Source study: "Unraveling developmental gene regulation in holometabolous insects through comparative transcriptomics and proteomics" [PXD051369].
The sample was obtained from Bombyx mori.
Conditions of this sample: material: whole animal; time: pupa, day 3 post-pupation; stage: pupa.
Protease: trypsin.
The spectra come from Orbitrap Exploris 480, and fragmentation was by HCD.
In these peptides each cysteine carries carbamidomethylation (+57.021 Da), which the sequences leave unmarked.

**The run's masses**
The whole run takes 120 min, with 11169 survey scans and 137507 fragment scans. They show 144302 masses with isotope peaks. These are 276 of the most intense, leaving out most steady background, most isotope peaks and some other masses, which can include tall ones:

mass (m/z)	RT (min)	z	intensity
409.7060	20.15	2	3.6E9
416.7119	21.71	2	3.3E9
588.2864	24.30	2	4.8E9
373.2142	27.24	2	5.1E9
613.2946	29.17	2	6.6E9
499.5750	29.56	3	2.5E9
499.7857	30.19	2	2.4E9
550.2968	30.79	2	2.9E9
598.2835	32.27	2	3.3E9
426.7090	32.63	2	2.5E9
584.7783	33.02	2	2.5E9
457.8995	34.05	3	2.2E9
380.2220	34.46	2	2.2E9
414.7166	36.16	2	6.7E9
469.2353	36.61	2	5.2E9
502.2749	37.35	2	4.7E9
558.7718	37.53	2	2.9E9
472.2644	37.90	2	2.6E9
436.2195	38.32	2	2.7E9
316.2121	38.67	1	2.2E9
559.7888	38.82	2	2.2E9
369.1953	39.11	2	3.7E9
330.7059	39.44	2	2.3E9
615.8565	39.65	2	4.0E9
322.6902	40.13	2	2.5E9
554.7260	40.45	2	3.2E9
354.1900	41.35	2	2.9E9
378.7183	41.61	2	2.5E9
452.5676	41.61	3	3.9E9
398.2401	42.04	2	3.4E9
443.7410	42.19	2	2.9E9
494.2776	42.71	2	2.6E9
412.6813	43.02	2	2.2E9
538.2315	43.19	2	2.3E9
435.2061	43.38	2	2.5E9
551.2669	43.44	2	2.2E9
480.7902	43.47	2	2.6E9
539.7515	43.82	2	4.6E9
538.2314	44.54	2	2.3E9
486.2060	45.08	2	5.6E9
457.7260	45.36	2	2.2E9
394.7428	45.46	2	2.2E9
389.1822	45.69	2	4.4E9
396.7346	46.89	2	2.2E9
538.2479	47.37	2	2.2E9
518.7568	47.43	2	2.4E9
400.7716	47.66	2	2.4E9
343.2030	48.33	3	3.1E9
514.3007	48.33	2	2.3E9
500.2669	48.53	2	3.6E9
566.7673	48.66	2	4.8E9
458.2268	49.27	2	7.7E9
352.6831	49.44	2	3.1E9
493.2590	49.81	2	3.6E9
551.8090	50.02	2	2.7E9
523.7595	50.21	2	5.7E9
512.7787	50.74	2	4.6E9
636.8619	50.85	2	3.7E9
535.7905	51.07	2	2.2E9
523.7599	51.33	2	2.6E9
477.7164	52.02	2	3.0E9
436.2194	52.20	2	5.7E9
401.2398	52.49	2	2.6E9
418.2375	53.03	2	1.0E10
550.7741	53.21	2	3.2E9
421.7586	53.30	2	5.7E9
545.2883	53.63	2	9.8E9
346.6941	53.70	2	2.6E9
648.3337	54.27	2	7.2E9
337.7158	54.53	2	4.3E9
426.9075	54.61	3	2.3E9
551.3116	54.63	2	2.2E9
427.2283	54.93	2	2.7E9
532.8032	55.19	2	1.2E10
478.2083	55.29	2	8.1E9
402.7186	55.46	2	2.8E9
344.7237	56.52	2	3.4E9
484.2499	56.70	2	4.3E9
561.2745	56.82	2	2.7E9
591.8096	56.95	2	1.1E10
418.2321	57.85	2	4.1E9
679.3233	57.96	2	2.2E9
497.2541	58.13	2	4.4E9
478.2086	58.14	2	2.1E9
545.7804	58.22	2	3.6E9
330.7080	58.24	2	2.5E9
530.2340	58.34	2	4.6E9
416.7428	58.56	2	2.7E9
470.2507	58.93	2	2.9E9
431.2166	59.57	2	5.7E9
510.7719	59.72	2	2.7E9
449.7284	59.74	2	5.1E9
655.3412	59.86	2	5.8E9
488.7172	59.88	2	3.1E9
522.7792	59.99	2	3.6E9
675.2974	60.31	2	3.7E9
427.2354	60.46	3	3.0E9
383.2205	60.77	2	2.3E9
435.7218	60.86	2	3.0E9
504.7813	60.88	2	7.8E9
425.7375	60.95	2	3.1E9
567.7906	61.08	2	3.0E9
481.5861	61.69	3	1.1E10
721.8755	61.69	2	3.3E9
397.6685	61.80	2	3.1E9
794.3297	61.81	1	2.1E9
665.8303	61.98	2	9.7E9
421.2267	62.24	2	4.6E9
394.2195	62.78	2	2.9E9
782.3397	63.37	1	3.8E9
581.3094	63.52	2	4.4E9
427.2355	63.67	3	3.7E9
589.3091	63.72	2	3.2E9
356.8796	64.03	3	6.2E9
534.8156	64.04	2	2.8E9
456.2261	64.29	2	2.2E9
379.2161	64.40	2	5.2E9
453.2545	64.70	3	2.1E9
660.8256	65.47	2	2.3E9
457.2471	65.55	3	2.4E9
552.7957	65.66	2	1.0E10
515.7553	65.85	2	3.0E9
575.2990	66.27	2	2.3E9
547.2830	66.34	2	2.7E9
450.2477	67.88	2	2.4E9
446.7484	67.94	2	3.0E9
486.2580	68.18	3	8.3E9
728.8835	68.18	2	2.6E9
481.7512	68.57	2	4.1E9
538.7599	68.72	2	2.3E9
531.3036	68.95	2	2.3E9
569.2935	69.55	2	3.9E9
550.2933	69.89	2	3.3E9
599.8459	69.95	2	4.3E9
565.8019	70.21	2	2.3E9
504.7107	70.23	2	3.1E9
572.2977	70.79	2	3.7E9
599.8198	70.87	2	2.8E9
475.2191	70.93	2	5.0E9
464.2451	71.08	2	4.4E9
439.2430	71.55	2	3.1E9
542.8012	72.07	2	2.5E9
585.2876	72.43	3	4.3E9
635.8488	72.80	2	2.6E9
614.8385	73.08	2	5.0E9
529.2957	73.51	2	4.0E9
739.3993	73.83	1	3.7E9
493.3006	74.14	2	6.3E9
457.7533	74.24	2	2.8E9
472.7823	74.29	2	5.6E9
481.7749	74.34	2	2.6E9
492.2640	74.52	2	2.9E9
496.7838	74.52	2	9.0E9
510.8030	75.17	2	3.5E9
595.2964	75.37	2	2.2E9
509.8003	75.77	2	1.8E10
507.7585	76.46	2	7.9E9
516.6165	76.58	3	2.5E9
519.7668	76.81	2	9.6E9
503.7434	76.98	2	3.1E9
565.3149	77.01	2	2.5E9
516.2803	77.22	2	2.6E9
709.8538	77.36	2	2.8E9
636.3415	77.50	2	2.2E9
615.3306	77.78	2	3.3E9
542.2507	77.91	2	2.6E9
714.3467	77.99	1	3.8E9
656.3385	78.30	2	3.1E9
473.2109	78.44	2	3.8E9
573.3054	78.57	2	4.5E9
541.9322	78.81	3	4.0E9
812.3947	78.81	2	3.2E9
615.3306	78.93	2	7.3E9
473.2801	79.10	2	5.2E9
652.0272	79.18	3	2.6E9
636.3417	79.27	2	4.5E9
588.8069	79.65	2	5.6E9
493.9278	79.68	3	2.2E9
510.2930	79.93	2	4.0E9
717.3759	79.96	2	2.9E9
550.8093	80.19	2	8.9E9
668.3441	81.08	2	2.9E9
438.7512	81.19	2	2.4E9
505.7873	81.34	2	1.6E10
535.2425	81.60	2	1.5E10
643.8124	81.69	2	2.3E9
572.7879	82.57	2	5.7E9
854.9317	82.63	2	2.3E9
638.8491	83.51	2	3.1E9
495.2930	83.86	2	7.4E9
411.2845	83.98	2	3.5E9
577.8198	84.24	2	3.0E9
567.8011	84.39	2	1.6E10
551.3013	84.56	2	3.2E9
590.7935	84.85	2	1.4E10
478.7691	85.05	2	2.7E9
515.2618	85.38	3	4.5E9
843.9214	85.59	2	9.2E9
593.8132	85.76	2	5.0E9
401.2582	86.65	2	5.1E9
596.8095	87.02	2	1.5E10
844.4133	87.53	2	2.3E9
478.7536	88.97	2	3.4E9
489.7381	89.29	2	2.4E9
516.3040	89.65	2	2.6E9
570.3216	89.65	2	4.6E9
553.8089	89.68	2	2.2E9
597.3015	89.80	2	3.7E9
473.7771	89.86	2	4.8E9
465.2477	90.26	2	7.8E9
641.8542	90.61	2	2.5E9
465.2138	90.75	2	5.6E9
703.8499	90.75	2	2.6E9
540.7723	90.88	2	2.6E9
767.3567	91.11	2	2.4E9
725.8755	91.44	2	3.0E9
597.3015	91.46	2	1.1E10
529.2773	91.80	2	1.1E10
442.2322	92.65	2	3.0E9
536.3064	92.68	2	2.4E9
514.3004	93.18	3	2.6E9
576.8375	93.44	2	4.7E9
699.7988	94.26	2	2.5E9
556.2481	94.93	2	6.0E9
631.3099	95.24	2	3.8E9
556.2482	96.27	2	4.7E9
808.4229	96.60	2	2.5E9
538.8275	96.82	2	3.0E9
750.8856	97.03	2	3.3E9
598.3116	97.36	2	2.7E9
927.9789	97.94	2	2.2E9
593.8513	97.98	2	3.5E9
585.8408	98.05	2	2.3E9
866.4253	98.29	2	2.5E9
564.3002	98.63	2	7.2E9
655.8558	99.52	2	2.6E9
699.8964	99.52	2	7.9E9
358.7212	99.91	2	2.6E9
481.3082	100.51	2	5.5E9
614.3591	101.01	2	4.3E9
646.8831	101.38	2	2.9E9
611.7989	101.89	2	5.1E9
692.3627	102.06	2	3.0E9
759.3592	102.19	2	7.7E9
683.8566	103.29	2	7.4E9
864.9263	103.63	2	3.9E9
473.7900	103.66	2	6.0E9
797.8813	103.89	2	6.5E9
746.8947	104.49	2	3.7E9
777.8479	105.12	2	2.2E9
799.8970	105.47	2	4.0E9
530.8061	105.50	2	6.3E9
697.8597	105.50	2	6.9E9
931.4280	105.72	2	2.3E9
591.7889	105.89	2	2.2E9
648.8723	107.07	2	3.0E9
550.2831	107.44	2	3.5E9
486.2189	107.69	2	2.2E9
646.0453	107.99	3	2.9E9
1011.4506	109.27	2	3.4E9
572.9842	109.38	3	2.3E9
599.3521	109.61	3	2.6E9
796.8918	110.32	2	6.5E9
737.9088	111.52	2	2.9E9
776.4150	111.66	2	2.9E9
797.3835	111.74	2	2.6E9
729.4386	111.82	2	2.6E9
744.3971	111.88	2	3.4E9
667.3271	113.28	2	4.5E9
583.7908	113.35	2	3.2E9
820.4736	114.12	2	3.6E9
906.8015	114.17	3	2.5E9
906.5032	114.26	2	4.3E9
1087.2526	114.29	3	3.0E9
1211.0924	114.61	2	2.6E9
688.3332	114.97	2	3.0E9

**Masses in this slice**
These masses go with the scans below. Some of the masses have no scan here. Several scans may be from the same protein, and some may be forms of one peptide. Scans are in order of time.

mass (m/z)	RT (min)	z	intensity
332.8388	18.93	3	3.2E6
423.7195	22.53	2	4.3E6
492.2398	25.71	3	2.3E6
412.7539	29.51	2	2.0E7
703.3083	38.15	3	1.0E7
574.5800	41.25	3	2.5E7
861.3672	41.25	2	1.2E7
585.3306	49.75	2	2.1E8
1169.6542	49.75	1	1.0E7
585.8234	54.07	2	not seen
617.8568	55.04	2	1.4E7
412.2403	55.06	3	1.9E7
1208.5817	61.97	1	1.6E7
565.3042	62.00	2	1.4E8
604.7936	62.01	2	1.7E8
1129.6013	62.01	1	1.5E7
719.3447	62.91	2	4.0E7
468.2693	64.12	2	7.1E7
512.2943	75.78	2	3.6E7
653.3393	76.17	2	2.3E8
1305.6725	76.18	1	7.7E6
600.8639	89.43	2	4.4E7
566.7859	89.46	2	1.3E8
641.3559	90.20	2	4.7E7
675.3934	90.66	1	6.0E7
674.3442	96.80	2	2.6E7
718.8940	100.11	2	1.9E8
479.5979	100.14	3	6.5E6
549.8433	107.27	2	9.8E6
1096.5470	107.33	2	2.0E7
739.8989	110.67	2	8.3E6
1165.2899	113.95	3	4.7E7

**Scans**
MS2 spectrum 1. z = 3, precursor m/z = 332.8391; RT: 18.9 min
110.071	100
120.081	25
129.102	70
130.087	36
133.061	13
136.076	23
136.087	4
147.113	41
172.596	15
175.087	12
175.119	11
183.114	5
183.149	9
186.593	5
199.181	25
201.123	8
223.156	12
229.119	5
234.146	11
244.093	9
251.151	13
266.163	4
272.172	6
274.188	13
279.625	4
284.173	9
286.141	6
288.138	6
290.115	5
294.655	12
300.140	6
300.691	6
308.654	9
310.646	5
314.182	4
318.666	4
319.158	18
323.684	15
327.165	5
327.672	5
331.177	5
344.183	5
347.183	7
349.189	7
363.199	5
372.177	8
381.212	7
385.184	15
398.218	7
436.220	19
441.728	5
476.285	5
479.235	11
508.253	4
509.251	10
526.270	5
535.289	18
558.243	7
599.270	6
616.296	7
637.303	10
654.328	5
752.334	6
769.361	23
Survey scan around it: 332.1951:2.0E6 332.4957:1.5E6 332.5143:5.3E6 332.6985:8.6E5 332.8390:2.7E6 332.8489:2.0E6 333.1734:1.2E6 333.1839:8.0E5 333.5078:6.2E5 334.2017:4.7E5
Best hit: HLNNHFSK (99%)
From: Cytochrome c oxidase subunit 3 (COIII, A0A7T7IDL5)
Assignments: {"110.07": "H immonium", "129.10": "y1-H2O", "147.11": "y1", "130.09": "y1-NH3", "120.08": "F immonium", "251.15": "b2", "223.16": "a2", "234.15": "y2", "479.24": "b4", "308.65": "b5^2+", "381.21": "y3", "616.30": "b5", "347.18": "b3-H2O", "599.27": "b5-NH3", "300.14": "b5-NH3^2+", "363.20": "y3-H2O", "327.17": "prec-NH3^3+"}

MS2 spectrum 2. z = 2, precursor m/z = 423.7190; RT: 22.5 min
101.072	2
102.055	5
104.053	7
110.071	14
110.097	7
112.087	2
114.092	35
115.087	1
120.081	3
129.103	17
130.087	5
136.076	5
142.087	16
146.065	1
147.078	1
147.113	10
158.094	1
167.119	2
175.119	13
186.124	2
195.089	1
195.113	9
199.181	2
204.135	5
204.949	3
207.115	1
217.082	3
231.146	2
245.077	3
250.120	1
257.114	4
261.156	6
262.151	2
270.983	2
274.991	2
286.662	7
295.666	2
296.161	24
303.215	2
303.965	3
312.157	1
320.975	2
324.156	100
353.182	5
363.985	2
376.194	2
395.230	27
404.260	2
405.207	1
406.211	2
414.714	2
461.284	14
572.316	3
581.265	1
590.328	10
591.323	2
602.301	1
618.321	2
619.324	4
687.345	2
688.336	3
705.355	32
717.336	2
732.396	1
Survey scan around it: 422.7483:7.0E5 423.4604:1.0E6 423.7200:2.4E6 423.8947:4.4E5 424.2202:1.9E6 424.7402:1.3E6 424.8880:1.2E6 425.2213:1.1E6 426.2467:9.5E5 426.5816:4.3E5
Best hit: [Acetyl]-VDEGTKR (99%)
From: Ubiquitin-fold modifier-conjugating enzyme 1 (A0A8R2M5Z3)
Assignments: {"114.09": "a1", "705.36": "y6", "142.09": "b1", "461.28": "y4", "175.12": "y1", "590.33": "y5", "286.66": "y5-H2O^2+", "353.18": "y6^2+", "102.06": "E immonium", "257.11": "b2", "572.32": "y5-H2O", "687.35": "y6-H2O", "295.67": "y5^2+", "112.09": "R-NH3 immonium", "414.71": "prec-H2O^2+", "404.26": "y3", "231.15": "y4^2+", "303.22": "y2", "158.09": "y1-NH3"}

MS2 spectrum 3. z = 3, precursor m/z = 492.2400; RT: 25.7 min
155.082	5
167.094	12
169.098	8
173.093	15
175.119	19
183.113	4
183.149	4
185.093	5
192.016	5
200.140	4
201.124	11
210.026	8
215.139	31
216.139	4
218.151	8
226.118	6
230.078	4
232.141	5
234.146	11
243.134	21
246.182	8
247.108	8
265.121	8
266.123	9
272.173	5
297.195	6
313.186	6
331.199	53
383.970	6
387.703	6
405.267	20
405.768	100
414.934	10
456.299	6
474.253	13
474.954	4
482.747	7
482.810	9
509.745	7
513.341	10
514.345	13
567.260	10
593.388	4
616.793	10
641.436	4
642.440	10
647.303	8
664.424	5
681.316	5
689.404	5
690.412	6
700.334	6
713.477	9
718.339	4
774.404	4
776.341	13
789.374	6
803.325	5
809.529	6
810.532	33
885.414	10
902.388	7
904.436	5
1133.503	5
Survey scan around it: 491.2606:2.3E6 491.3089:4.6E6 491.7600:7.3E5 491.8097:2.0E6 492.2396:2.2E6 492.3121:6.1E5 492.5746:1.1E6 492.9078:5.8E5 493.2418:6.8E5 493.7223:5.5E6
Best hit: IEVDNKENSDPSK (99%)
From: Ubiquitin-like protein ATG12 (100216353, B7TYK6)
Assignments: {"331.20": "y3", "215.14": "a2", "243.13": "b2", "776.34": "y7", "234.15": "y2", "616.79": "y11^2+", "567.26": "y10^2+", "647.30": "y6", "509.75": "y9^2+", "313.19": "y3-H2O", "681.32": "y12^2+", "1133.50": "y10", "904.44": "y8"}

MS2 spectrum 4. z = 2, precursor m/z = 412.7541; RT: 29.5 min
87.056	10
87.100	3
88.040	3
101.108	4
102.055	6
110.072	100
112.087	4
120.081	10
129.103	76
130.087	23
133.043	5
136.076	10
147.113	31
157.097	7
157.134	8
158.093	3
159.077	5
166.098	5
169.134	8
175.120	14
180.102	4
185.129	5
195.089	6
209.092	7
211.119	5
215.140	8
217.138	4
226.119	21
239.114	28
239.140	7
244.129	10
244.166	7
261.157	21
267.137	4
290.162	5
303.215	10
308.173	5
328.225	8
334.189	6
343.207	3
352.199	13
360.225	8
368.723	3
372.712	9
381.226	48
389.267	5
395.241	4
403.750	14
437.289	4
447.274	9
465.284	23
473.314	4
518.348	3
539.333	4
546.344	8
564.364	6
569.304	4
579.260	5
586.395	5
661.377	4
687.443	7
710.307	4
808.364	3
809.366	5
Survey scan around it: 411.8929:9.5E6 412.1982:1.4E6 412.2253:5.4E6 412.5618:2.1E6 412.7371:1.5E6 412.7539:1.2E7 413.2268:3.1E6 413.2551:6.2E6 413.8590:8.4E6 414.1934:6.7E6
Best hit: HTILVNK (85%) / HTLIVNK (15%)
The I/L forms fit the peaks equally well.
From: Cytochrome c oxidase subunit 3 (COIII, A0A7T7IDL5)
Assignments (first sequence): {"110.07": "H immonium", "129.10": "y1-H2O", "147.11": "y1", "239.11": "b2", "465.28": "b4", "130.09": "y1-NH3", "261.16": "y2", "403.75": "prec-H2O^2+", "352.20": "b3", "244.13": "y2-NH3", "87.06": "N immonium", "447.27": "b4-H2O", "546.34": "b5-H2O", "360.23": "y3", "215.14": "internal TI", "328.23": "internal TIL", "687.44": "y6", "334.19": "b3-H2O", "586.40": "y5", "211.12": "a2", "437.29": "a4", "473.31": "y4", "101.11": "K immonium"}

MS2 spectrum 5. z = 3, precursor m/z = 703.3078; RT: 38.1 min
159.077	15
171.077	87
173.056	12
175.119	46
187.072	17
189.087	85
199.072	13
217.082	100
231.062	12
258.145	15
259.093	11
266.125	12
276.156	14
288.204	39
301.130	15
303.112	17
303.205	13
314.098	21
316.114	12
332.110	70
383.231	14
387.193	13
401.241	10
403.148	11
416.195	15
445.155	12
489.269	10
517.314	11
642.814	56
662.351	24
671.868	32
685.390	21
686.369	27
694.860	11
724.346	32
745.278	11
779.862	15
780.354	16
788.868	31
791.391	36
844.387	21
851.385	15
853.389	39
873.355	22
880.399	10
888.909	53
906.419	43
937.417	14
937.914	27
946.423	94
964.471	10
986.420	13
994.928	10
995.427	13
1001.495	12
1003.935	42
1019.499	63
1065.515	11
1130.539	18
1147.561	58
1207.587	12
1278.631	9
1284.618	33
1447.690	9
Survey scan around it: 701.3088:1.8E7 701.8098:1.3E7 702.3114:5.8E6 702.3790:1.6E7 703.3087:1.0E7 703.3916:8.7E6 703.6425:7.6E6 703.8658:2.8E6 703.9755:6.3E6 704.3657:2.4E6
Best hit: TDDAEEYHQLDETREEK (99%)
From: Homeostasis protein (IHoP, A0A1Q0AL85)
Assignments: {"217.08": "b2", "946.42": "y15^2+", "189.09": "a2", "332.11": "b3", "1019.50": "y8", "1147.56": "y9", "642.81": "y10^2+", "888.91": "y14^2+", "906.42": "y7", "1003.94": "y16^2+", "853.39": "y13^2+", "791.39": "y6", "1284.62": "y10", "724.35": "y11^2+", "788.87": "y12^2+", "937.91": "y15-NH3^2+", "662.35": "y5", "844.39": "y13-H2O^2+", "314.10": "b3-H2O", "1130.54": "y9-NH3", "187.07": "internal DA", "780.35": "y12-NH3^2+", "159.08": "internal DA-CO", "779.86": "y12-H2O^2+", "301.13": "internal YH", "258.15": "y2-H2O", "276.16": "y2", "937.42": "y15-H2O^2+", "995.43": "y16-NH3^2+", "199.07": "b2-H2O", "387.19": "y3-H2O", "266.13": "internal HQ", "231.06": "internal DD", "1001.50": "y8-H2O", "445.16": "internal DAEE", "316.11": "internal DAE", "259.09": "internal EE", "403.15": "b4", "994.93": "y16-H2O^2+", "880.40": "y14-NH3^2+", "1447.69": "y11"}

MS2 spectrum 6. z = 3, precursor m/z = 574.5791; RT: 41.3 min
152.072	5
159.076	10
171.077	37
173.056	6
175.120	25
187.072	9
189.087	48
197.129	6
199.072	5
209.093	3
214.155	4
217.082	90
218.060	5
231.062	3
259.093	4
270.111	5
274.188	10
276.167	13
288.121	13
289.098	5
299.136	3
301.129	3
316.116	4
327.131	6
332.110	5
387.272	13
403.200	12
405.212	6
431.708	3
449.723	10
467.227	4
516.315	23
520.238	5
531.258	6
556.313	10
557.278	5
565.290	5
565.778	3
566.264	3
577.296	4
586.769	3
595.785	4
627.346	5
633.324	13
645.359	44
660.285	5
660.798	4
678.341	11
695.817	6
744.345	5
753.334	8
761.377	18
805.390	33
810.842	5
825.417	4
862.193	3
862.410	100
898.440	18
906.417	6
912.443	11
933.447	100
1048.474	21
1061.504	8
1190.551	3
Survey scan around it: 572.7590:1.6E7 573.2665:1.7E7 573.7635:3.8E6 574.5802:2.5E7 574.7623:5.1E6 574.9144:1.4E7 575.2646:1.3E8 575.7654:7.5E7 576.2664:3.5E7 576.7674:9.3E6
Against scan 5, the neutral mass is about 386.19 Da lighter. Recurring here: that scan's b2 and b3. Moved by the same mass: scan 5's y5 to 276.17 (y2 here), y6 to 405.21 (y3 here), y7 to 520.24 (y4 here), y8 to 633.32 (y5 here), y9 to 761.38 (y6 here).
Best hit: TDDAEEYHQLDETR (99%)
From: Homeostasis protein (IHoP, A0A1Q0AL85)
Assignments: {"217.08": "b2", "189.09": "a2", "175.12": "y1", "761.38": "y6", "898.44": "y7", "276.17": "y2", "633.32": "y5", "449.72": "y7^2+", "753.33": "y12^2+", "1061.50": "y8", "695.82": "y11^2+", "405.21": "y3", "531.26": "y8^2+", "744.35": "y6-NH3", "810.84": "y13^2+", "520.24": "y4", "199.07": "b2-H2O", "332.11": "b3", "316.12": "internal DAE", "595.79": "y9^2+", "1190.55": "y9", "586.77": "y9-H2O^2+"}
Probable second peptide in the scan: TDAGCEELVR, 2+, precursor 575.27. Ions: y2 274.19, b3 288.12, y3 387.27, y4 516.32, y5 645.36, y6 805.39, y7 862.41, y8 933.45, y9 1048.47

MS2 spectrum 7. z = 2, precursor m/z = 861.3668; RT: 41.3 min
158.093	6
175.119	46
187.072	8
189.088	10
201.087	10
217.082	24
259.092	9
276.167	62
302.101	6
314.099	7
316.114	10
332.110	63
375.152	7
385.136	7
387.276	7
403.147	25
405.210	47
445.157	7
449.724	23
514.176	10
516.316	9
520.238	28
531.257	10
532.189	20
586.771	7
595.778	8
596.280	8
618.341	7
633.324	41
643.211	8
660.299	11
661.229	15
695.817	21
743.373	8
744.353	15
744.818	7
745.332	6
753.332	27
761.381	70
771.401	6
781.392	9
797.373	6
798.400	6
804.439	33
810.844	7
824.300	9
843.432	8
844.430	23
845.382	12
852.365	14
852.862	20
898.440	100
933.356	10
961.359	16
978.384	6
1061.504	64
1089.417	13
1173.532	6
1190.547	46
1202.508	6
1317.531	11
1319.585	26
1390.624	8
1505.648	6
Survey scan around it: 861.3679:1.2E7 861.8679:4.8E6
The same neutral mass as scan 6, in a different charge state and at about the same time. Shared peaks include that scan's y7^2+, y8, y8^2+, y9, y9^2+, y11^2+, y12^2+ and y13^2+.
Best hit: TDDAEEYHQLDETR (99%)
From: Homeostasis protein (IHoP, A0A1Q0AL85)
Assignments: {"898.44": "y7", "761.38": "y6", "1061.50": "y8", "332.11": "b3", "276.17": "y2", "405.21": "y3", "1190.55": "y9", "175.12": "y1", "633.32": "y5", "520.24": "y4", "753.33": "y12^2+", "1319.59": "y10", "403.15": "b4", "217.08": "b2", "449.72": "y7^2+", "695.82": "y11^2+", "852.86": "prec-NH3^2+", "532.19": "b5", "961.36": "b8", "661.23": "b6", "744.35": "y6-NH3", "852.37": "prec-H2O^2+", "1089.42": "b9", "1317.53": "b11", "660.30": "y10^2+", "933.36": "a8", "316.11": "internal DAE", "514.18": "b5-H2O", "189.09": "a2", "531.26": "y8^2+", "201.09": "internal AE", "259.09": "internal EE", "824.30": "b7", "596.28": "y9^2+ isotope", "1390.62": "y11", "743.37": "y6-H2O", "187.07": "internal DA", "595.78": "y9^2+", "314.10": "b3-H2O", "375.15": "a4", "385.14": "b4-H2O", "810.84": "y13^2+", "586.77": "y9-H2O^2+", "445.16": "internal DAEE", "744.82": "y12-NH3^2+", "1505.65": "y12", "302.10": "internal DDA", "1202.51": "b10", "158.09": "y1-NH3"}

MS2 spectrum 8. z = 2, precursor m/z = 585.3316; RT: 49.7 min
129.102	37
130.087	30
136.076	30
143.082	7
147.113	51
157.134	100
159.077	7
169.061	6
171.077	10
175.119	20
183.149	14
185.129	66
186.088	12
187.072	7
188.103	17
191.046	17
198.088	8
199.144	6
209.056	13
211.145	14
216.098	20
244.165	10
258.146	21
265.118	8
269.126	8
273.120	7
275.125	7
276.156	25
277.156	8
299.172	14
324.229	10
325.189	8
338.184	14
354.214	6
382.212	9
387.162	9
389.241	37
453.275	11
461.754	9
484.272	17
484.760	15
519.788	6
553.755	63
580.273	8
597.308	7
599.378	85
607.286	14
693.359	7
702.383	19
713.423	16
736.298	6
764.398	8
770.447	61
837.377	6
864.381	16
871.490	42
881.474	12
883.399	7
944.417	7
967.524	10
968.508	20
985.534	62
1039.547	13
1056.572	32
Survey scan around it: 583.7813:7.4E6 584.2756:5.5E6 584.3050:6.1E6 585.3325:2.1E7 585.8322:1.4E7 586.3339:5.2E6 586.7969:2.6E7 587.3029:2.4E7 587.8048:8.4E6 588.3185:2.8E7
Best hit: LANTGNPIIEK (99%)
From: Homeostasis protein (IHoP, A0A1Q0AL85)
Assignments: {"157.13": "a2", "599.38": "y5", "185.13": "b2", "985.53": "y9", "770.45": "y7", "147.11": "y1", "871.49": "y8", "389.24": "y3", "129.10": "y1-H2O", "1056.57": "y10", "130.09": "y1-NH3", "276.16": "y2", "258.15": "y2-H2O", "216.10": "internal NT", "968.51": "y9-NH3", "188.10": "internal NT-CO", "713.42": "y6", "484.76": "y9-NH3^2+", "183.15": "internal PI-CO", "299.17": "b3", "211.15": "internal PI", "1039.55": "y10-NH3", "186.09": "internal AN", "453.28": "internal PIIE", "324.23": "internal PII", "967.52": "y9-H2O", "382.21": "b4-H2O", "387.16": "internal NTGN", "269.13": "internal GNP", "198.09": "internal NT-H2O", "325.19": "internal NPI", "764.40": "b8-NH3", "273.12": "internal NTG", "159.08": "internal TG", "519.79": "y10-H2O^2+"}

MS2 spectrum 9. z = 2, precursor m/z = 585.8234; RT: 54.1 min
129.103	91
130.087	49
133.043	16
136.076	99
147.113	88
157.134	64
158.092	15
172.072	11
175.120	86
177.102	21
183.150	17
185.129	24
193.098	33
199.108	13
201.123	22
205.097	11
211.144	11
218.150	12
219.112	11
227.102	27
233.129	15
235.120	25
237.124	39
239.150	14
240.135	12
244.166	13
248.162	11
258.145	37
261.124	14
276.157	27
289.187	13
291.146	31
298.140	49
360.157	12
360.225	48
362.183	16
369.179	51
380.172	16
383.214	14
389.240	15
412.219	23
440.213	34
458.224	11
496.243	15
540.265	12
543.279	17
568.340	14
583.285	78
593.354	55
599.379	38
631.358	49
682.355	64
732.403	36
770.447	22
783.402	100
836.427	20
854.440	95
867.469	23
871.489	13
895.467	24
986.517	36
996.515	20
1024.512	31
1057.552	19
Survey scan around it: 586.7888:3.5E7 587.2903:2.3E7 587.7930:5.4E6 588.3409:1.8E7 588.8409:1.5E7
Relative to scan 8, the neutral mass is about 0.98 Da heavier. Recurring here: that scan's b2, y1, y2, y3, y5, y7 and y8. Shifted by that mass: scan 8's y9 to 986.52, y10 to 1057.55.
Best hit: LAN[Deamidated]TGNPIIEK (99%)
From: Homeostasis protein (IHoP, A0A1Q0AL85)
Assignments: {"129.10": "y1-H2O", "147.11": "y1", "157.13": "a2", "130.09": "y1-NH3", "599.38": "y5", "258.15": "y2-H2O", "986.52": "y9", "440.21": "b5-H2O", "276.16": "y2", "185.13": "b2", "770.45": "y7", "1057.55": "y10", "389.24": "y3", "871.49": "y8", "458.22": "b5"}

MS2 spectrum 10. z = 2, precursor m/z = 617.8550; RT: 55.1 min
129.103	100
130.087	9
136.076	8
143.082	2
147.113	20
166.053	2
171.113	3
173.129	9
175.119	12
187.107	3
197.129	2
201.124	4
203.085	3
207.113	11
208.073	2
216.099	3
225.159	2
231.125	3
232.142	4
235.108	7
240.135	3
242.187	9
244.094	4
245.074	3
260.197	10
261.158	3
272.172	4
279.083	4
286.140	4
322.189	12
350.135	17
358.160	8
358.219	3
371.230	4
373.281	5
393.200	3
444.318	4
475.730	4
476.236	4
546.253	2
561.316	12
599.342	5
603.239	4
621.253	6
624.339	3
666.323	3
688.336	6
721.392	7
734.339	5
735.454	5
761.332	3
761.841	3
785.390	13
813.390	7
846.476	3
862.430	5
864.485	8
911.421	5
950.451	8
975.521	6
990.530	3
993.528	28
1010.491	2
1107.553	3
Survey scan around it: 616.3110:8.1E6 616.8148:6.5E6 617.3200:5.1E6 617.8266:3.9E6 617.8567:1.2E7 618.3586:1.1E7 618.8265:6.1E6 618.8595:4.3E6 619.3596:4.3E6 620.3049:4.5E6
Best hit: LKEEYQALIK (99%)
From: Ubiquitin-fold modifier-conjugating enzyme 1 (A0A8R2M5Z3)
Assignments: {"129.10": "y1-H2O", "993.53": "y8", "147.11": "y1", "561.32": "y9^2+", "260.20": "y2", "242.19": "b2", "130.09": "y1-NH3", "136.08": "Y immonium", "864.49": "y7", "975.52": "b8", "862.43": "b7", "373.28": "y3", "371.23": "b3", "444.32": "y4", "846.48": "y7-H2O", "225.16": "b2-NH3"}

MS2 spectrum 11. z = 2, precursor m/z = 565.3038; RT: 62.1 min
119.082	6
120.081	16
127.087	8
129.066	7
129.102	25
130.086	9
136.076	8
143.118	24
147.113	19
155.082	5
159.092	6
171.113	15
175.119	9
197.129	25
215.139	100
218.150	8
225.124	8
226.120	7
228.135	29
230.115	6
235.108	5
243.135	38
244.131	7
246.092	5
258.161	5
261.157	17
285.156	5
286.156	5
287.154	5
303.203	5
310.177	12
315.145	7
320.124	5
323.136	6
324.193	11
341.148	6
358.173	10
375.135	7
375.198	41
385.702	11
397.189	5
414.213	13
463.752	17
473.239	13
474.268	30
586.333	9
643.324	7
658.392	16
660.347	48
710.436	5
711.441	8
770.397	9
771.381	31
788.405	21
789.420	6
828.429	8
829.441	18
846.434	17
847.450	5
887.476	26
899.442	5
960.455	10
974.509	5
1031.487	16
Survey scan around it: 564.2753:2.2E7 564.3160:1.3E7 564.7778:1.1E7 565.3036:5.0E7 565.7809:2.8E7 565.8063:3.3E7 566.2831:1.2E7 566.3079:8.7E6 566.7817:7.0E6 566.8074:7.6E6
Best hit: EIVQWVNNK (99%)
From: Homeostasis protein (IHoP, A0A1Q0AL85)
Assignments: {"215.14": "a2", "660.35": "y5", "375.20": "y3", "243.14": "b2", "771.38": "y6-NH3", "474.27": "y4", "228.14": "internal VQ", "887.48": "y7", "129.10": "y1-H2O", "788.41": "y6", "147.11": "y1", "261.16": "y2", "414.21": "internal VQW", "324.19": "b3-H2O", "358.17": "y3-NH3", "130.09": "y1-NH3", "225.12": "b2-H2O", "244.13": "y2-NH3", "643.32": "y5-NH3", "315.15": "internal QW", "159.09": "W immonium", "258.16": "internal WV-CO", "286.16": "internal WV"}
Probable second peptide in the scan: VANMELYYK, 2+, precursor 565.78. Ions: b2 171.11, b3 285.16, y2 310.18, y3 473.24, y7 960.46, y8 1031.49

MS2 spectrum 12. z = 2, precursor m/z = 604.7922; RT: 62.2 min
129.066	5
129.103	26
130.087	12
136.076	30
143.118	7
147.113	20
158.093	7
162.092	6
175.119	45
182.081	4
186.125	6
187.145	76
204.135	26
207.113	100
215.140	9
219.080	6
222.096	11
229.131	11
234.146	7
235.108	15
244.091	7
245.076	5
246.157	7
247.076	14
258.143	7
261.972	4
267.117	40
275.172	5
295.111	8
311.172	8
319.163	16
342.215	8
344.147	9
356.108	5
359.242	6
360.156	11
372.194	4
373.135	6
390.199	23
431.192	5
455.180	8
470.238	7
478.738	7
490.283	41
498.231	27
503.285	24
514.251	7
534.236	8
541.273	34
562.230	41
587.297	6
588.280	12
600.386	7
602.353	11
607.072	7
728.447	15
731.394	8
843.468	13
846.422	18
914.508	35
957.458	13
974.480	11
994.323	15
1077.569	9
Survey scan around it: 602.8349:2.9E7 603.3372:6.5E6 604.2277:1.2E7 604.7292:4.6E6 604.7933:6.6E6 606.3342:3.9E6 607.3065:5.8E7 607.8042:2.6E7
Best hit: SFQDEVLADGK (99%)
From: Homeostasis protein (IHoP, A0A1Q0AL85)
Assignments: {"207.11": "a2", "204.14": "y2", "129.10": "y1-H2O", "503.29": "y5", "390.20": "y4", "147.11": "y1", "846.42": "y8", "319.16": "y3", "235.11": "b2", "957.46": "y9-NH3", "130.09": "y1-NH3", "602.35": "y6", "974.48": "y9", "344.15": "internal DEV", "731.39": "y7", "244.09": "internal ADG", "478.74": "y9-H2O^2+", "373.14": "internal QDE", "186.13": "y2-H2O"}

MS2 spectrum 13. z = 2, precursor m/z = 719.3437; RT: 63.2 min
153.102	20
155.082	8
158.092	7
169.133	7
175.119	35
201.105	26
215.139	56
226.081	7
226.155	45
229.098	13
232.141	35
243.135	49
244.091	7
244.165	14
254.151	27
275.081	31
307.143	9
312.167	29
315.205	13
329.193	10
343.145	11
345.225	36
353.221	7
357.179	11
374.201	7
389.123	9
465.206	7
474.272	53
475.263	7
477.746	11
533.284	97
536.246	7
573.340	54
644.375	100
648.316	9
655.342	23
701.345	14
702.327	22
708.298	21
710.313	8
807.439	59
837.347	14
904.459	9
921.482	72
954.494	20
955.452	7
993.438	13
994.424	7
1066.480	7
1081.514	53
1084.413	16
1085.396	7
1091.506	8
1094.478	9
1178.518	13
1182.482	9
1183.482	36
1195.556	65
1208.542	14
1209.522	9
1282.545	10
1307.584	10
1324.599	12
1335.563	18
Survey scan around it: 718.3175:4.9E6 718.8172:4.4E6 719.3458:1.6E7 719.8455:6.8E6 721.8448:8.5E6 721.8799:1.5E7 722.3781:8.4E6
Best hit: LENCNYAVELGR (99%)
From: Homeostasis protein (IHoP, A0A1Q0AL85)
Assignments: {"644.38": "y6", "921.48": "y8", "1195.56": "y10", "807.44": "y7", "215.14": "a2", "573.34": "y5", "474.27": "y4", "1081.51": "y9", "243.14": "b2", "345.23": "y3", "175.12": "y1", "232.14": "y2", "275.08": "internal NC", "1324.60": "y11", "357.18": "b3", "1307.58": "y11-NH3", "904.46": "y8-NH3", "389.12": "internal NCN", "226.08": "internal EN-H2O", "158.09": "y1-NH3", "244.09": "internal EN"}

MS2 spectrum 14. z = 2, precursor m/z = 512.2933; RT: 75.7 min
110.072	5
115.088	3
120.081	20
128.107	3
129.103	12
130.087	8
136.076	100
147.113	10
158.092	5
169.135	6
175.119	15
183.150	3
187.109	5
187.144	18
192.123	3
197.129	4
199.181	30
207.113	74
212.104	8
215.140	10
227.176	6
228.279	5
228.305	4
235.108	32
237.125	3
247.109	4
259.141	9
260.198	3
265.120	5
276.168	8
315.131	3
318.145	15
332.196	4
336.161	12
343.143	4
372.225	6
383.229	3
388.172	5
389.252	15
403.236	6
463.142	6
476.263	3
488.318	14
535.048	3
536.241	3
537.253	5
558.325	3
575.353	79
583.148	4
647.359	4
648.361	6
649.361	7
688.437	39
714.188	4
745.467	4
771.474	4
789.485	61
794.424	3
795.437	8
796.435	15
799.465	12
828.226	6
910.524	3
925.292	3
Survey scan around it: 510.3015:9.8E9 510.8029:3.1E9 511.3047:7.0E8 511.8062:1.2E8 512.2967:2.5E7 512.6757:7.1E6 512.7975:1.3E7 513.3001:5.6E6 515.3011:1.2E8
Best hit: AYTLSVLTR (90%)
From: Homeostasis protein (IHoP, A0A1Q0AL85)
Assignments: {"136.08": "Y immonium", "575.35": "y5", "207.11": "a2", "789.49": "y7", "688.44": "y6", "235.11": "b2", "187.14": "internal TL-CO", "389.25": "y3", "175.12": "y1", "318.15": "b3-H2O", "488.32": "y4", "336.16": "b3", "215.14": "internal TL", "259.14": "y2-NH3", "276.17": "y2", "372.23": "y3-NH3", "265.12": "internal YT", "187.11": "internal SV", "158.09": "y1-NH3", "771.47": "y7-H2O", "197.13": "internal TL-H2O", "247.11": "internal YT-H2O", "237.13": "internal YT-CO", "558.33": "y5-NH3"}

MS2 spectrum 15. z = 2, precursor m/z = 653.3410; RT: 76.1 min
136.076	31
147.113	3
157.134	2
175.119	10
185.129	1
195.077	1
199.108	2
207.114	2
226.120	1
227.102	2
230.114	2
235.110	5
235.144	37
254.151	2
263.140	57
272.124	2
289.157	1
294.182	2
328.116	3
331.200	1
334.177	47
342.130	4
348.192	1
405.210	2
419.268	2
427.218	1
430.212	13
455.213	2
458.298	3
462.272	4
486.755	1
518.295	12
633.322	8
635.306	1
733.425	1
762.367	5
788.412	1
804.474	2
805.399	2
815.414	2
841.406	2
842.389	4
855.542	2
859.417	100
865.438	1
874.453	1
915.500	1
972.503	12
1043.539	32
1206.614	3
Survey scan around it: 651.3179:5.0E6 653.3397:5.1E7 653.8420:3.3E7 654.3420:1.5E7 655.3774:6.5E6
Best hit: VYALPEDITER (99%)
From: Homeostasis protein (IHoP, A0A1Q0AL85)
Assignments: {"859.42": "y7", "263.14": "b2", "334.18": "b3", "235.14": "a2", "1043.54": "y9", "136.08": "Y immonium", "430.21": "y7^2+", "972.50": "y8", "518.30": "y4", "175.12": "y1", "633.32": "y5", "235.11": "internal YA", "762.37": "y6", "342.13": "internal PED", "842.39": "y7-NH3", "1206.61": "y10", "157.13": "internal AL-CO", "207.11": "internal YA-CO", "227.10": "internal PE", "455.21": "internal LPED", "405.21": "y3", "841.41": "y7-H2O", "199.11": "internal PE-CO", "486.76": "y8^2+", "348.19": "internal YAL", "185.13": "internal AL"}

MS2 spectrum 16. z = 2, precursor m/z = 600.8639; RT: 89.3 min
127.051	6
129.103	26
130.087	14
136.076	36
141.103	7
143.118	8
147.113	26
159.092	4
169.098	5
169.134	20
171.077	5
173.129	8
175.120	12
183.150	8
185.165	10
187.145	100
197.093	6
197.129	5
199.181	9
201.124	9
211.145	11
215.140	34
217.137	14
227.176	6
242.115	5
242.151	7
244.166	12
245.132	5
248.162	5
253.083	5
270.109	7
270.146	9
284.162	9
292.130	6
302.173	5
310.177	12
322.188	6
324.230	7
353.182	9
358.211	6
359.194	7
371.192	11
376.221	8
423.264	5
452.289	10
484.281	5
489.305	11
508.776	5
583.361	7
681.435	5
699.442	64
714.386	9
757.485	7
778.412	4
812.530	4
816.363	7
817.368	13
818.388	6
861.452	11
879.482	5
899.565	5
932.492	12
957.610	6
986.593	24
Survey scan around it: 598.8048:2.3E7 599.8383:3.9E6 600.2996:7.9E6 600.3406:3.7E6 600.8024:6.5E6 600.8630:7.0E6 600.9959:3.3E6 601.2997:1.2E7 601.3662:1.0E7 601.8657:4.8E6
Best hit: TLSSIPLLQTK (99%)
From: Ubiquitin-fold modifier-conjugating enzyme 1 (A0A8R2M5Z3)
Assignments: {"187.15": "a2", "699.44": "y6", "215.14": "b2", "147.11": "y1", "129.10": "y1-H2O", "986.59": "y9", "130.09": "y1-NH3", "371.19": "b4-H2O", "211.15": "internal IP", "489.31": "y4", "452.29": "internal PLLQ", "201.12": "internal LS", "199.18": "internal LL-CO", "284.16": "b3-H2O", "173.13": "internal LS-CO", "183.15": "internal IP-CO", "376.22": "y3", "324.23": "internal IPL", "242.15": "internal LQ", "359.19": "y3-NH3", "358.21": "y3-H2O", "227.18": "internal LL", "681.44": "y6-H2O", "197.13": "b2-H2O", "899.57": "y8", "484.28": "b5-H2O", "248.16": "y2", "302.17": "b3", "812.53": "y7"}

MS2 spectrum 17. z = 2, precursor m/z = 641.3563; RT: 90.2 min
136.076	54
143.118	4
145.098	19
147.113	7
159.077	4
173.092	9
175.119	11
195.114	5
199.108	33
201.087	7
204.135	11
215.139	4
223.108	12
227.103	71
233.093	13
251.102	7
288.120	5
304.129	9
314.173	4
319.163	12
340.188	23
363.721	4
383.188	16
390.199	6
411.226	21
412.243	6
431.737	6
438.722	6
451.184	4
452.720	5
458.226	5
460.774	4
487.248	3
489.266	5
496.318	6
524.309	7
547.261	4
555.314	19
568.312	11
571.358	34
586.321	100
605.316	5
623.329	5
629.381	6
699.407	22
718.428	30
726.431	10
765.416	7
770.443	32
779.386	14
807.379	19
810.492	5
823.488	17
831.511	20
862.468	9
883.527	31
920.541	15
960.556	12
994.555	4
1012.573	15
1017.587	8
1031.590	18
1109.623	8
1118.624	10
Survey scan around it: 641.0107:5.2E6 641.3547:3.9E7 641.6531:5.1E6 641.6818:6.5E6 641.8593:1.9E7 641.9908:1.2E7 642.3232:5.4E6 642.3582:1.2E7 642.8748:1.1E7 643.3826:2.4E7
Best hit: TAPEIALPGLDGK (99%)
From: Ubiquitin-fold modifier-conjugating enzyme 1 (A0A8R2M5Z3)
Assignments: {"586.32": "y6", "770.44": "y8", "883.53": "y9", "340.19": "internal PEI", "699.41": "y7", "411.23": "internal APEI", "555.31": "y11^2+", "145.10": "a2", "1012.57": "y10", "319.16": "y3", "204.14": "y2", "568.31": "y6-H2O", "173.09": "b2", "1109.62": "y11", "147.11": "y1", "524.31": "internal PEIAL", "489.27": "y5", "314.17": "internal EIA", "994.56": "y10-H2O"}
Probable second peptide in the scan: YSAELFPTVVR, 2+, precursor 641.35. Ions: y1 175.12, b2 251.10, b4 451.18, y5 571.36, y6 718.43, y7 831.51, y8 960.56, y9 1031.59, y10 1118.62

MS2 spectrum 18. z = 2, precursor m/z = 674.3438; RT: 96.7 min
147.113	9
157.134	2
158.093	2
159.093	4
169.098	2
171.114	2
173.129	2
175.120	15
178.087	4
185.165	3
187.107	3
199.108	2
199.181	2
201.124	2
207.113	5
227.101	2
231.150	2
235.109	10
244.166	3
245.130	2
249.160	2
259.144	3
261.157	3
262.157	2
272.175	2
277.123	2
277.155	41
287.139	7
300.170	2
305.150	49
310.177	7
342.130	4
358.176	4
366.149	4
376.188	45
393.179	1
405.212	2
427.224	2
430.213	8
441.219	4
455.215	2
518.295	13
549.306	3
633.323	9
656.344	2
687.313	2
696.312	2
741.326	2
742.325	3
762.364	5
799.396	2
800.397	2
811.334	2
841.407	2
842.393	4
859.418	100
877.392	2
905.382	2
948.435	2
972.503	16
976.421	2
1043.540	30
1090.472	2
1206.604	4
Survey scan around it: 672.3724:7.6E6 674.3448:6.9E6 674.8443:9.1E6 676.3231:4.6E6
Against scan 15, the neutral mass is about 42.01 Da heavier. Shared peaks include scan 15's y4, y5, y6, y7, y7^2+, y8, y9 and y10. Moved by the same mass: scan 15's b2 to 305.15, b3 to 376.19.
Best hit: [Acetyl]-VYALPEDITER (85%) / other (15%)
From: Homeostasis protein (IHoP, A0A1Q0AL85)
Assignments: {"859.42": "y7", "305.15": "b2", "376.19": "b3", "277.16": "a2", "1043.54": "y9", "972.50": "y8", "175.12": "y1", "518.30": "y4", "235.11": "internal YA", "633.32": "y5", "430.21": "y7^2+", "287.14": "b2-H2O", "762.36": "y6", "207.11": "internal YA-CO", "342.13": "internal PED", "1206.60": "y10", "358.18": "b3-H2O", "842.39": "y7-NH3", "455.22": "internal LPED", "841.41": "y7-H2O", "199.11": "internal PE-CO", "227.10": "internal PE", "405.21": "y3", "158.09": "y1-NH3"}

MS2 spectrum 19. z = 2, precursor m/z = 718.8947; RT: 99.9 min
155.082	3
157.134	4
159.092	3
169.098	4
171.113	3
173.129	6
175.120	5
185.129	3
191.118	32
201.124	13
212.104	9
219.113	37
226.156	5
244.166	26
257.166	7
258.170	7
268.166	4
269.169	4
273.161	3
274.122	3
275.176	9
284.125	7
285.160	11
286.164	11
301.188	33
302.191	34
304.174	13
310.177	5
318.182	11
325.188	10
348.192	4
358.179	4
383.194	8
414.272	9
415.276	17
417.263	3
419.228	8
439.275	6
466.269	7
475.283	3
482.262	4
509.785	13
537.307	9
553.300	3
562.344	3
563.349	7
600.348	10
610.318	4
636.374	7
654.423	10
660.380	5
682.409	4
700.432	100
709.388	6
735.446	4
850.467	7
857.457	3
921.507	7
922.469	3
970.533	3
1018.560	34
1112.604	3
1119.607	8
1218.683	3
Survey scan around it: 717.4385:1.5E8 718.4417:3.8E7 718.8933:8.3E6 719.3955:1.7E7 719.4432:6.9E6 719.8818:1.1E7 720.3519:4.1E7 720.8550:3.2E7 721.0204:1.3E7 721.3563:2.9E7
Best hit: AFVTPADVVAGVYK (99%)
From: Homeostasis protein (IHoP, A0A1Q0AL85)
Assignments: {"219.11": "b2", "1018.56": "y10", "191.12": "a2", "509.79": "y10^2+", "318.18": "b3", "537.31": "y5", "1119.61": "y11", "419.23": "b4", "383.19": "internal PADV", "284.13": "internal PAD", "921.51": "y9", "636.37": "y6", "466.27": "y4", "850.47": "y8", "310.18": "y2", "735.45": "y7", "348.19": "internal FVT", "482.26": "internal PADVV", "1218.68": "y12", "553.30": "internal PADVVA"}

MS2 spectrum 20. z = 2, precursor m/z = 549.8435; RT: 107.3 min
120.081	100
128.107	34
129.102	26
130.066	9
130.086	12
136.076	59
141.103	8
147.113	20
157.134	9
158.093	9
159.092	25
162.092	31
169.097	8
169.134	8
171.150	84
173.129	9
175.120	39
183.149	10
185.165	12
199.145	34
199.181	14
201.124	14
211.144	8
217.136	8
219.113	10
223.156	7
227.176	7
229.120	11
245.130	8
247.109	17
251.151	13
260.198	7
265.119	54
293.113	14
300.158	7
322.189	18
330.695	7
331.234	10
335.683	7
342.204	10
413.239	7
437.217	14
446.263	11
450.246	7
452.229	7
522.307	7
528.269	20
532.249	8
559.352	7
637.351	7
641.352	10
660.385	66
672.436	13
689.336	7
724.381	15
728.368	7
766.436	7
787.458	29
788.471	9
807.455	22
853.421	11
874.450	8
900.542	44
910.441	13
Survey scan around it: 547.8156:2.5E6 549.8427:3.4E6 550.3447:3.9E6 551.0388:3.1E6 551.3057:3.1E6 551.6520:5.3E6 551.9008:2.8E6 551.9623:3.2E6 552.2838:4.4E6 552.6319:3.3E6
Best hit: VVIDLIDAIK (99%)
From: Homeostasis protein (IHoP, A0A1Q0AL85)
Assignments: {"171.15": "a2", "900.54": "y8", "199.15": "b2", "787.46": "y7", "129.10": "y1-H2O", "147.11": "y1", "672.44": "y6", "130.09": "y1-NH3", "446.26": "y4", "331.23": "y3", "342.20": "internal IDL", "413.24": "internal LIDA", "559.35": "y5", "300.16": "internal IDA", "260.20": "y2"}

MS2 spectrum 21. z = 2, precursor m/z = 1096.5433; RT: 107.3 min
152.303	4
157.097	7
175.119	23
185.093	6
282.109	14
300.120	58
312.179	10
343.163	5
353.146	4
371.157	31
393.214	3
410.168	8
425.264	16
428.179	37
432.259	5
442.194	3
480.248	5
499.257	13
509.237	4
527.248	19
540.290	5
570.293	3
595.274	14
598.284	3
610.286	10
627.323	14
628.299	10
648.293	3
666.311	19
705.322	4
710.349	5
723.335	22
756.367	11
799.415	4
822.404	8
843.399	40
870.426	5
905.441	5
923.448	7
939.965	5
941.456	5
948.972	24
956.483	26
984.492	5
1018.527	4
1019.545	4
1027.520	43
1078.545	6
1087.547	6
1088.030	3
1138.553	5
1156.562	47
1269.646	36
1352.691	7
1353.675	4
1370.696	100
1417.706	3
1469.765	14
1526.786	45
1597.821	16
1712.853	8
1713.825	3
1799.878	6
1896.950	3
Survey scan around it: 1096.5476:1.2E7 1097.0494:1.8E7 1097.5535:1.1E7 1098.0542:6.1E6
Best hit: [Gln->pyro-Glu]-QIAPSDAGVTLEALSESDLHR (99%)
From: Homeostasis protein (IHoP, A0A1Q0AL85)
Assignments: {"1370.70": "y12", "300.12": "internal PSD", "1156.56": "y10", "1526.79": "y14", "1027.52": "y9", "843.40": "y7", "428.18": "internal PSDAG", "1269.65": "y11", "371.16": "internal APSD", "956.48": "y8", "948.97": "y18^2+", "175.12": "y1", "723.34": "b8", "527.25": "internal PSDAGV", "666.31": "b7", "425.26": "y3", "1597.82": "y15", "595.27": "b6", "627.32": "y5", "1469.77": "y13", "282.11": "internal PSD-H2O", "756.37": "y6", "312.18": "y2", "822.40": "b9", "1712.85": "y16", "1352.69": "y12-H2O", "157.10": "internal GV", "923.45": "b10", "1087.55": "prec-H2O^2+", "185.09": "internal PS", "1799.88": "y17", "939.97": "y18-H2O^2+", "905.44": "b10-H2O", "343.16": "internal DAGV", "1138.55": "y10-H2O", "984.49": "y19^2+", "480.25": "b5", "540.29": "y4", "705.32": "b8-H2O", "1353.68": "y12-NH3", "799.42": "y15^2+", "1018.53": "b11-H2O", "1088.03": "prec-NH3^2+", "393.21": "b4", "1896.95": "y18"}

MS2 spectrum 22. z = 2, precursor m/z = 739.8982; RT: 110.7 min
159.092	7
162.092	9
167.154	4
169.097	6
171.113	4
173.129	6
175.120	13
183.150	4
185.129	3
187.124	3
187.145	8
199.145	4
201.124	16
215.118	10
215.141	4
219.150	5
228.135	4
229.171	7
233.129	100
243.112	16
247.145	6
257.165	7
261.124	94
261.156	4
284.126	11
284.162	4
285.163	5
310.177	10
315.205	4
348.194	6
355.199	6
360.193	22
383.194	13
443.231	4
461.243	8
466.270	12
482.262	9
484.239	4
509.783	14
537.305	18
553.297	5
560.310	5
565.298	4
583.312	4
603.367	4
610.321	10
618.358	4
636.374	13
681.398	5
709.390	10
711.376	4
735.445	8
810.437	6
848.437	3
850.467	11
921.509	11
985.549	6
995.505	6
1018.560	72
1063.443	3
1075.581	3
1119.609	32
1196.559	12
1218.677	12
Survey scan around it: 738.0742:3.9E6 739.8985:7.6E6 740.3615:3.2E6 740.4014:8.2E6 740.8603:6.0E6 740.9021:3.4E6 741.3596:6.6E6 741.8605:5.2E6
Against scan 19, the neutral mass is about 42.01 Da heavier. The peaks in common include scan 19's y6, y7, y8, y9, y10, y10^2+, y11 and y12. Shifted by that mass: that scan's b2 to 261.12, b3 to 360.19, b4 to 461.24.
Best hit: [Acetyl]-AFVTPADVVAGVYK (80%) / other (20%)
From: Homeostasis protein (IHoP, A0A1Q0AL85), if the peptide is right
Assignments: {"233.13": "a2", "261.12": "b2", "1018.56": "y10", "1119.61": "y11", "360.19": "b3", "537.31": "y5", "201.12": "internal VT", "243.11": "b2-H2O", "509.78": "y10^2+", "636.37": "y6", "383.19": "internal PADV", "466.27": "y4", "1218.68": "y12", "850.47": "y8", "921.51": "y9", "284.13": "internal PAD", "310.18": "y2", "482.26": "internal PADVV", "735.45": "y7", "461.24": "b4", "173.13": "internal VT-CO", "348.19": "internal FVT", "169.10": "internal PA", "247.15": "internal FV", "560.31": "y11^2+", "219.15": "internal FV-CO", "553.30": "internal PADVVA", "443.23": "b4-H2O", "199.15": "internal VV", "171.11": "internal VA", "228.14": "internal VAG"}

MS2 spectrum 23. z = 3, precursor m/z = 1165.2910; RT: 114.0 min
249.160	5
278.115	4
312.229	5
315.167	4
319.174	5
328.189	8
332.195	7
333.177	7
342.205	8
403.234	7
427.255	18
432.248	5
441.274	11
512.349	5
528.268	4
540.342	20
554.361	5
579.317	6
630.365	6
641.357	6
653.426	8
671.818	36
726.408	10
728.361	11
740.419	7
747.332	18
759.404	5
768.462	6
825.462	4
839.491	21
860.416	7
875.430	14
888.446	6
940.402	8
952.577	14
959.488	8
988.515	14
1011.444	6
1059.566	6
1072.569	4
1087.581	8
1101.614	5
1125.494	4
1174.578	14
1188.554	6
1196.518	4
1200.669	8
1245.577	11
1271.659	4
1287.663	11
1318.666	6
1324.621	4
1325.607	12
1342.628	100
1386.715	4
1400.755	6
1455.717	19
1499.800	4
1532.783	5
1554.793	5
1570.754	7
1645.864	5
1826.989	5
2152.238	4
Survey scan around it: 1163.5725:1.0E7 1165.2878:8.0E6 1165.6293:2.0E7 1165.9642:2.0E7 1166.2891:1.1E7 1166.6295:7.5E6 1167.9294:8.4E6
Best hit: VVIDLIDAIKPGSINYDLVLPGGNEEENLANAK (99%)
From: Homeostasis protein (IHoP, A0A1Q0AL85)
Assignments: {"1342.63": "y13", "671.82": "y13^2+", "839.49": "b8", "540.34": "b5", "1455.72": "y14", "427.26": "b4", "952.58": "b9", "1325.61": "y13-NH3", "441.27": "internal VIDL", "728.36": "y14^2+", "1245.58": "y12", "653.43": "b6", "342.21": "internal IDL", "328.19": "internal VID", "403.23": "y4", "332.20": "y3", "888.45": "y8", "630.37": "y6", "768.46": "b7", "1188.55": "y11", "759.40": "y7", "1826.99": "b17", "1554.79": "y15", "312.23": "b3", "512.35": "a5", "278.12": "internal NY", "2152.24": "b20", "315.17": "y3-NH3", "1271.66": "y24^2+", "1324.62": "y13-H2O"}

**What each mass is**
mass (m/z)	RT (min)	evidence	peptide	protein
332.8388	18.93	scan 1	HLNNHFSK	COIII
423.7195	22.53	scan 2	[Acetyl]-VDEGTKR	Ubiquitin-fold modifier-conjugating enzyme 1 (A0A8R2M5Z3)
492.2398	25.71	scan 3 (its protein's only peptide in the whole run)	IEVDNKENSDPSK	Ubiquitin-like protein ATG12 (B7TYK6) (rests on one peptide)
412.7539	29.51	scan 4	HTILVNK	COIII
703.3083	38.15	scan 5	TDDAEEYHQLDETREEK	IHoP
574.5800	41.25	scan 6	TDDAEEYHQLDETR	IHoP
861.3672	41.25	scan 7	TDDAEEYHQLDETR	IHoP
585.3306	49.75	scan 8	LANTGNPIIEK	IHoP
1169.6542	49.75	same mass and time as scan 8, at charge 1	LANTGNPIIEK	IHoP
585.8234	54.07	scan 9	LAN[Deamidated]TGNPIIEK	IHoP
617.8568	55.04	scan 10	LKEEYQALIK	Ubiquitin-fold modifier-conjugating enzyme 1 (A0A8R2M5Z3)
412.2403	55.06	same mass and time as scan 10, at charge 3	LKEEYQALIK	Ubiquitin-fold modifier-conjugating enzyme 1 (A0A8R2M5Z3)
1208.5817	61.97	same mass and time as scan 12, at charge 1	SFQDEVLADGK	IHoP
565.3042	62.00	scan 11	EIVQWVNNK	IHoP
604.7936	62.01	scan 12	SFQDEVLADGK	IHoP
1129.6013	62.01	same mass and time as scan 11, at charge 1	EIVQWVNNK	IHoP
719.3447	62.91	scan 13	LENCNYAVELGR	IHoP
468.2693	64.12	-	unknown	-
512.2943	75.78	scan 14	AYTLSVLTR	IHoP
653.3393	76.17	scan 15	VYALPEDITER	IHoP
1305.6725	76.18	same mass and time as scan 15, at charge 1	VYALPEDITER	IHoP
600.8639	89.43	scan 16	TLSSIPLLQTK	Ubiquitin-fold modifier-conjugating enzyme 1 (A0A8R2M5Z3)
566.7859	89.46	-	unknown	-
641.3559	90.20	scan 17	TAPEIALPGLDGK	Ubiquitin-fold modifier-conjugating enzyme 1 (A0A8R2M5Z3)
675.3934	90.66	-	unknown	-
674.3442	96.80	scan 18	[Acetyl]-VYALPEDITER	IHoP
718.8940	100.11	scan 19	AFVTPADVVAGVYK	IHoP
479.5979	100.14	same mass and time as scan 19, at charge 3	AFVTPADVVAGVYK	IHoP
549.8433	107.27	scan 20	VVIDLIDAIK	IHoP
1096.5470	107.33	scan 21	[Gln->pyro-Glu]-QIAPSDAGVTLEALSESDLHR	IHoP
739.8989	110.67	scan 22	[Acetyl]-AFVTPADVVAGVYK (uncertain)	IHoP, if the peptide is right
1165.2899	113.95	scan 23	VVIDLIDAIKPGSINYDLVLPGGNEEENLANAK	IHoP

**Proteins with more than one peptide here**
- Scans 1 and 4: 2 peptides of Cytochrome c oxidase subunit 3 (COIII, A0A7T7IDL5). These scans cover residues 75-81 and 226-233 of its 265 residues.
- Scans 2, 10, 16 and 17: 4 peptides of Ubiquitin-fold modifier-conjugating enzyme 1 (A0A8R2M5Z3). These scans cover residues 2-19, 32-41 and 93-105 of its 169 residues.
- Scans 5, 6, 7, 8, 9, 11, 12, 13, 14, 15, 18, 19, 20, 21 and 23: 12 peptides of Homeostasis protein (IHoP, A0A1Q0AL85). These scans cover residues 319-339, 355-368, 387-403, 462-473, 505-533, 545-588 and 601-611 of its 693 residues. Scan 22 may belong here too.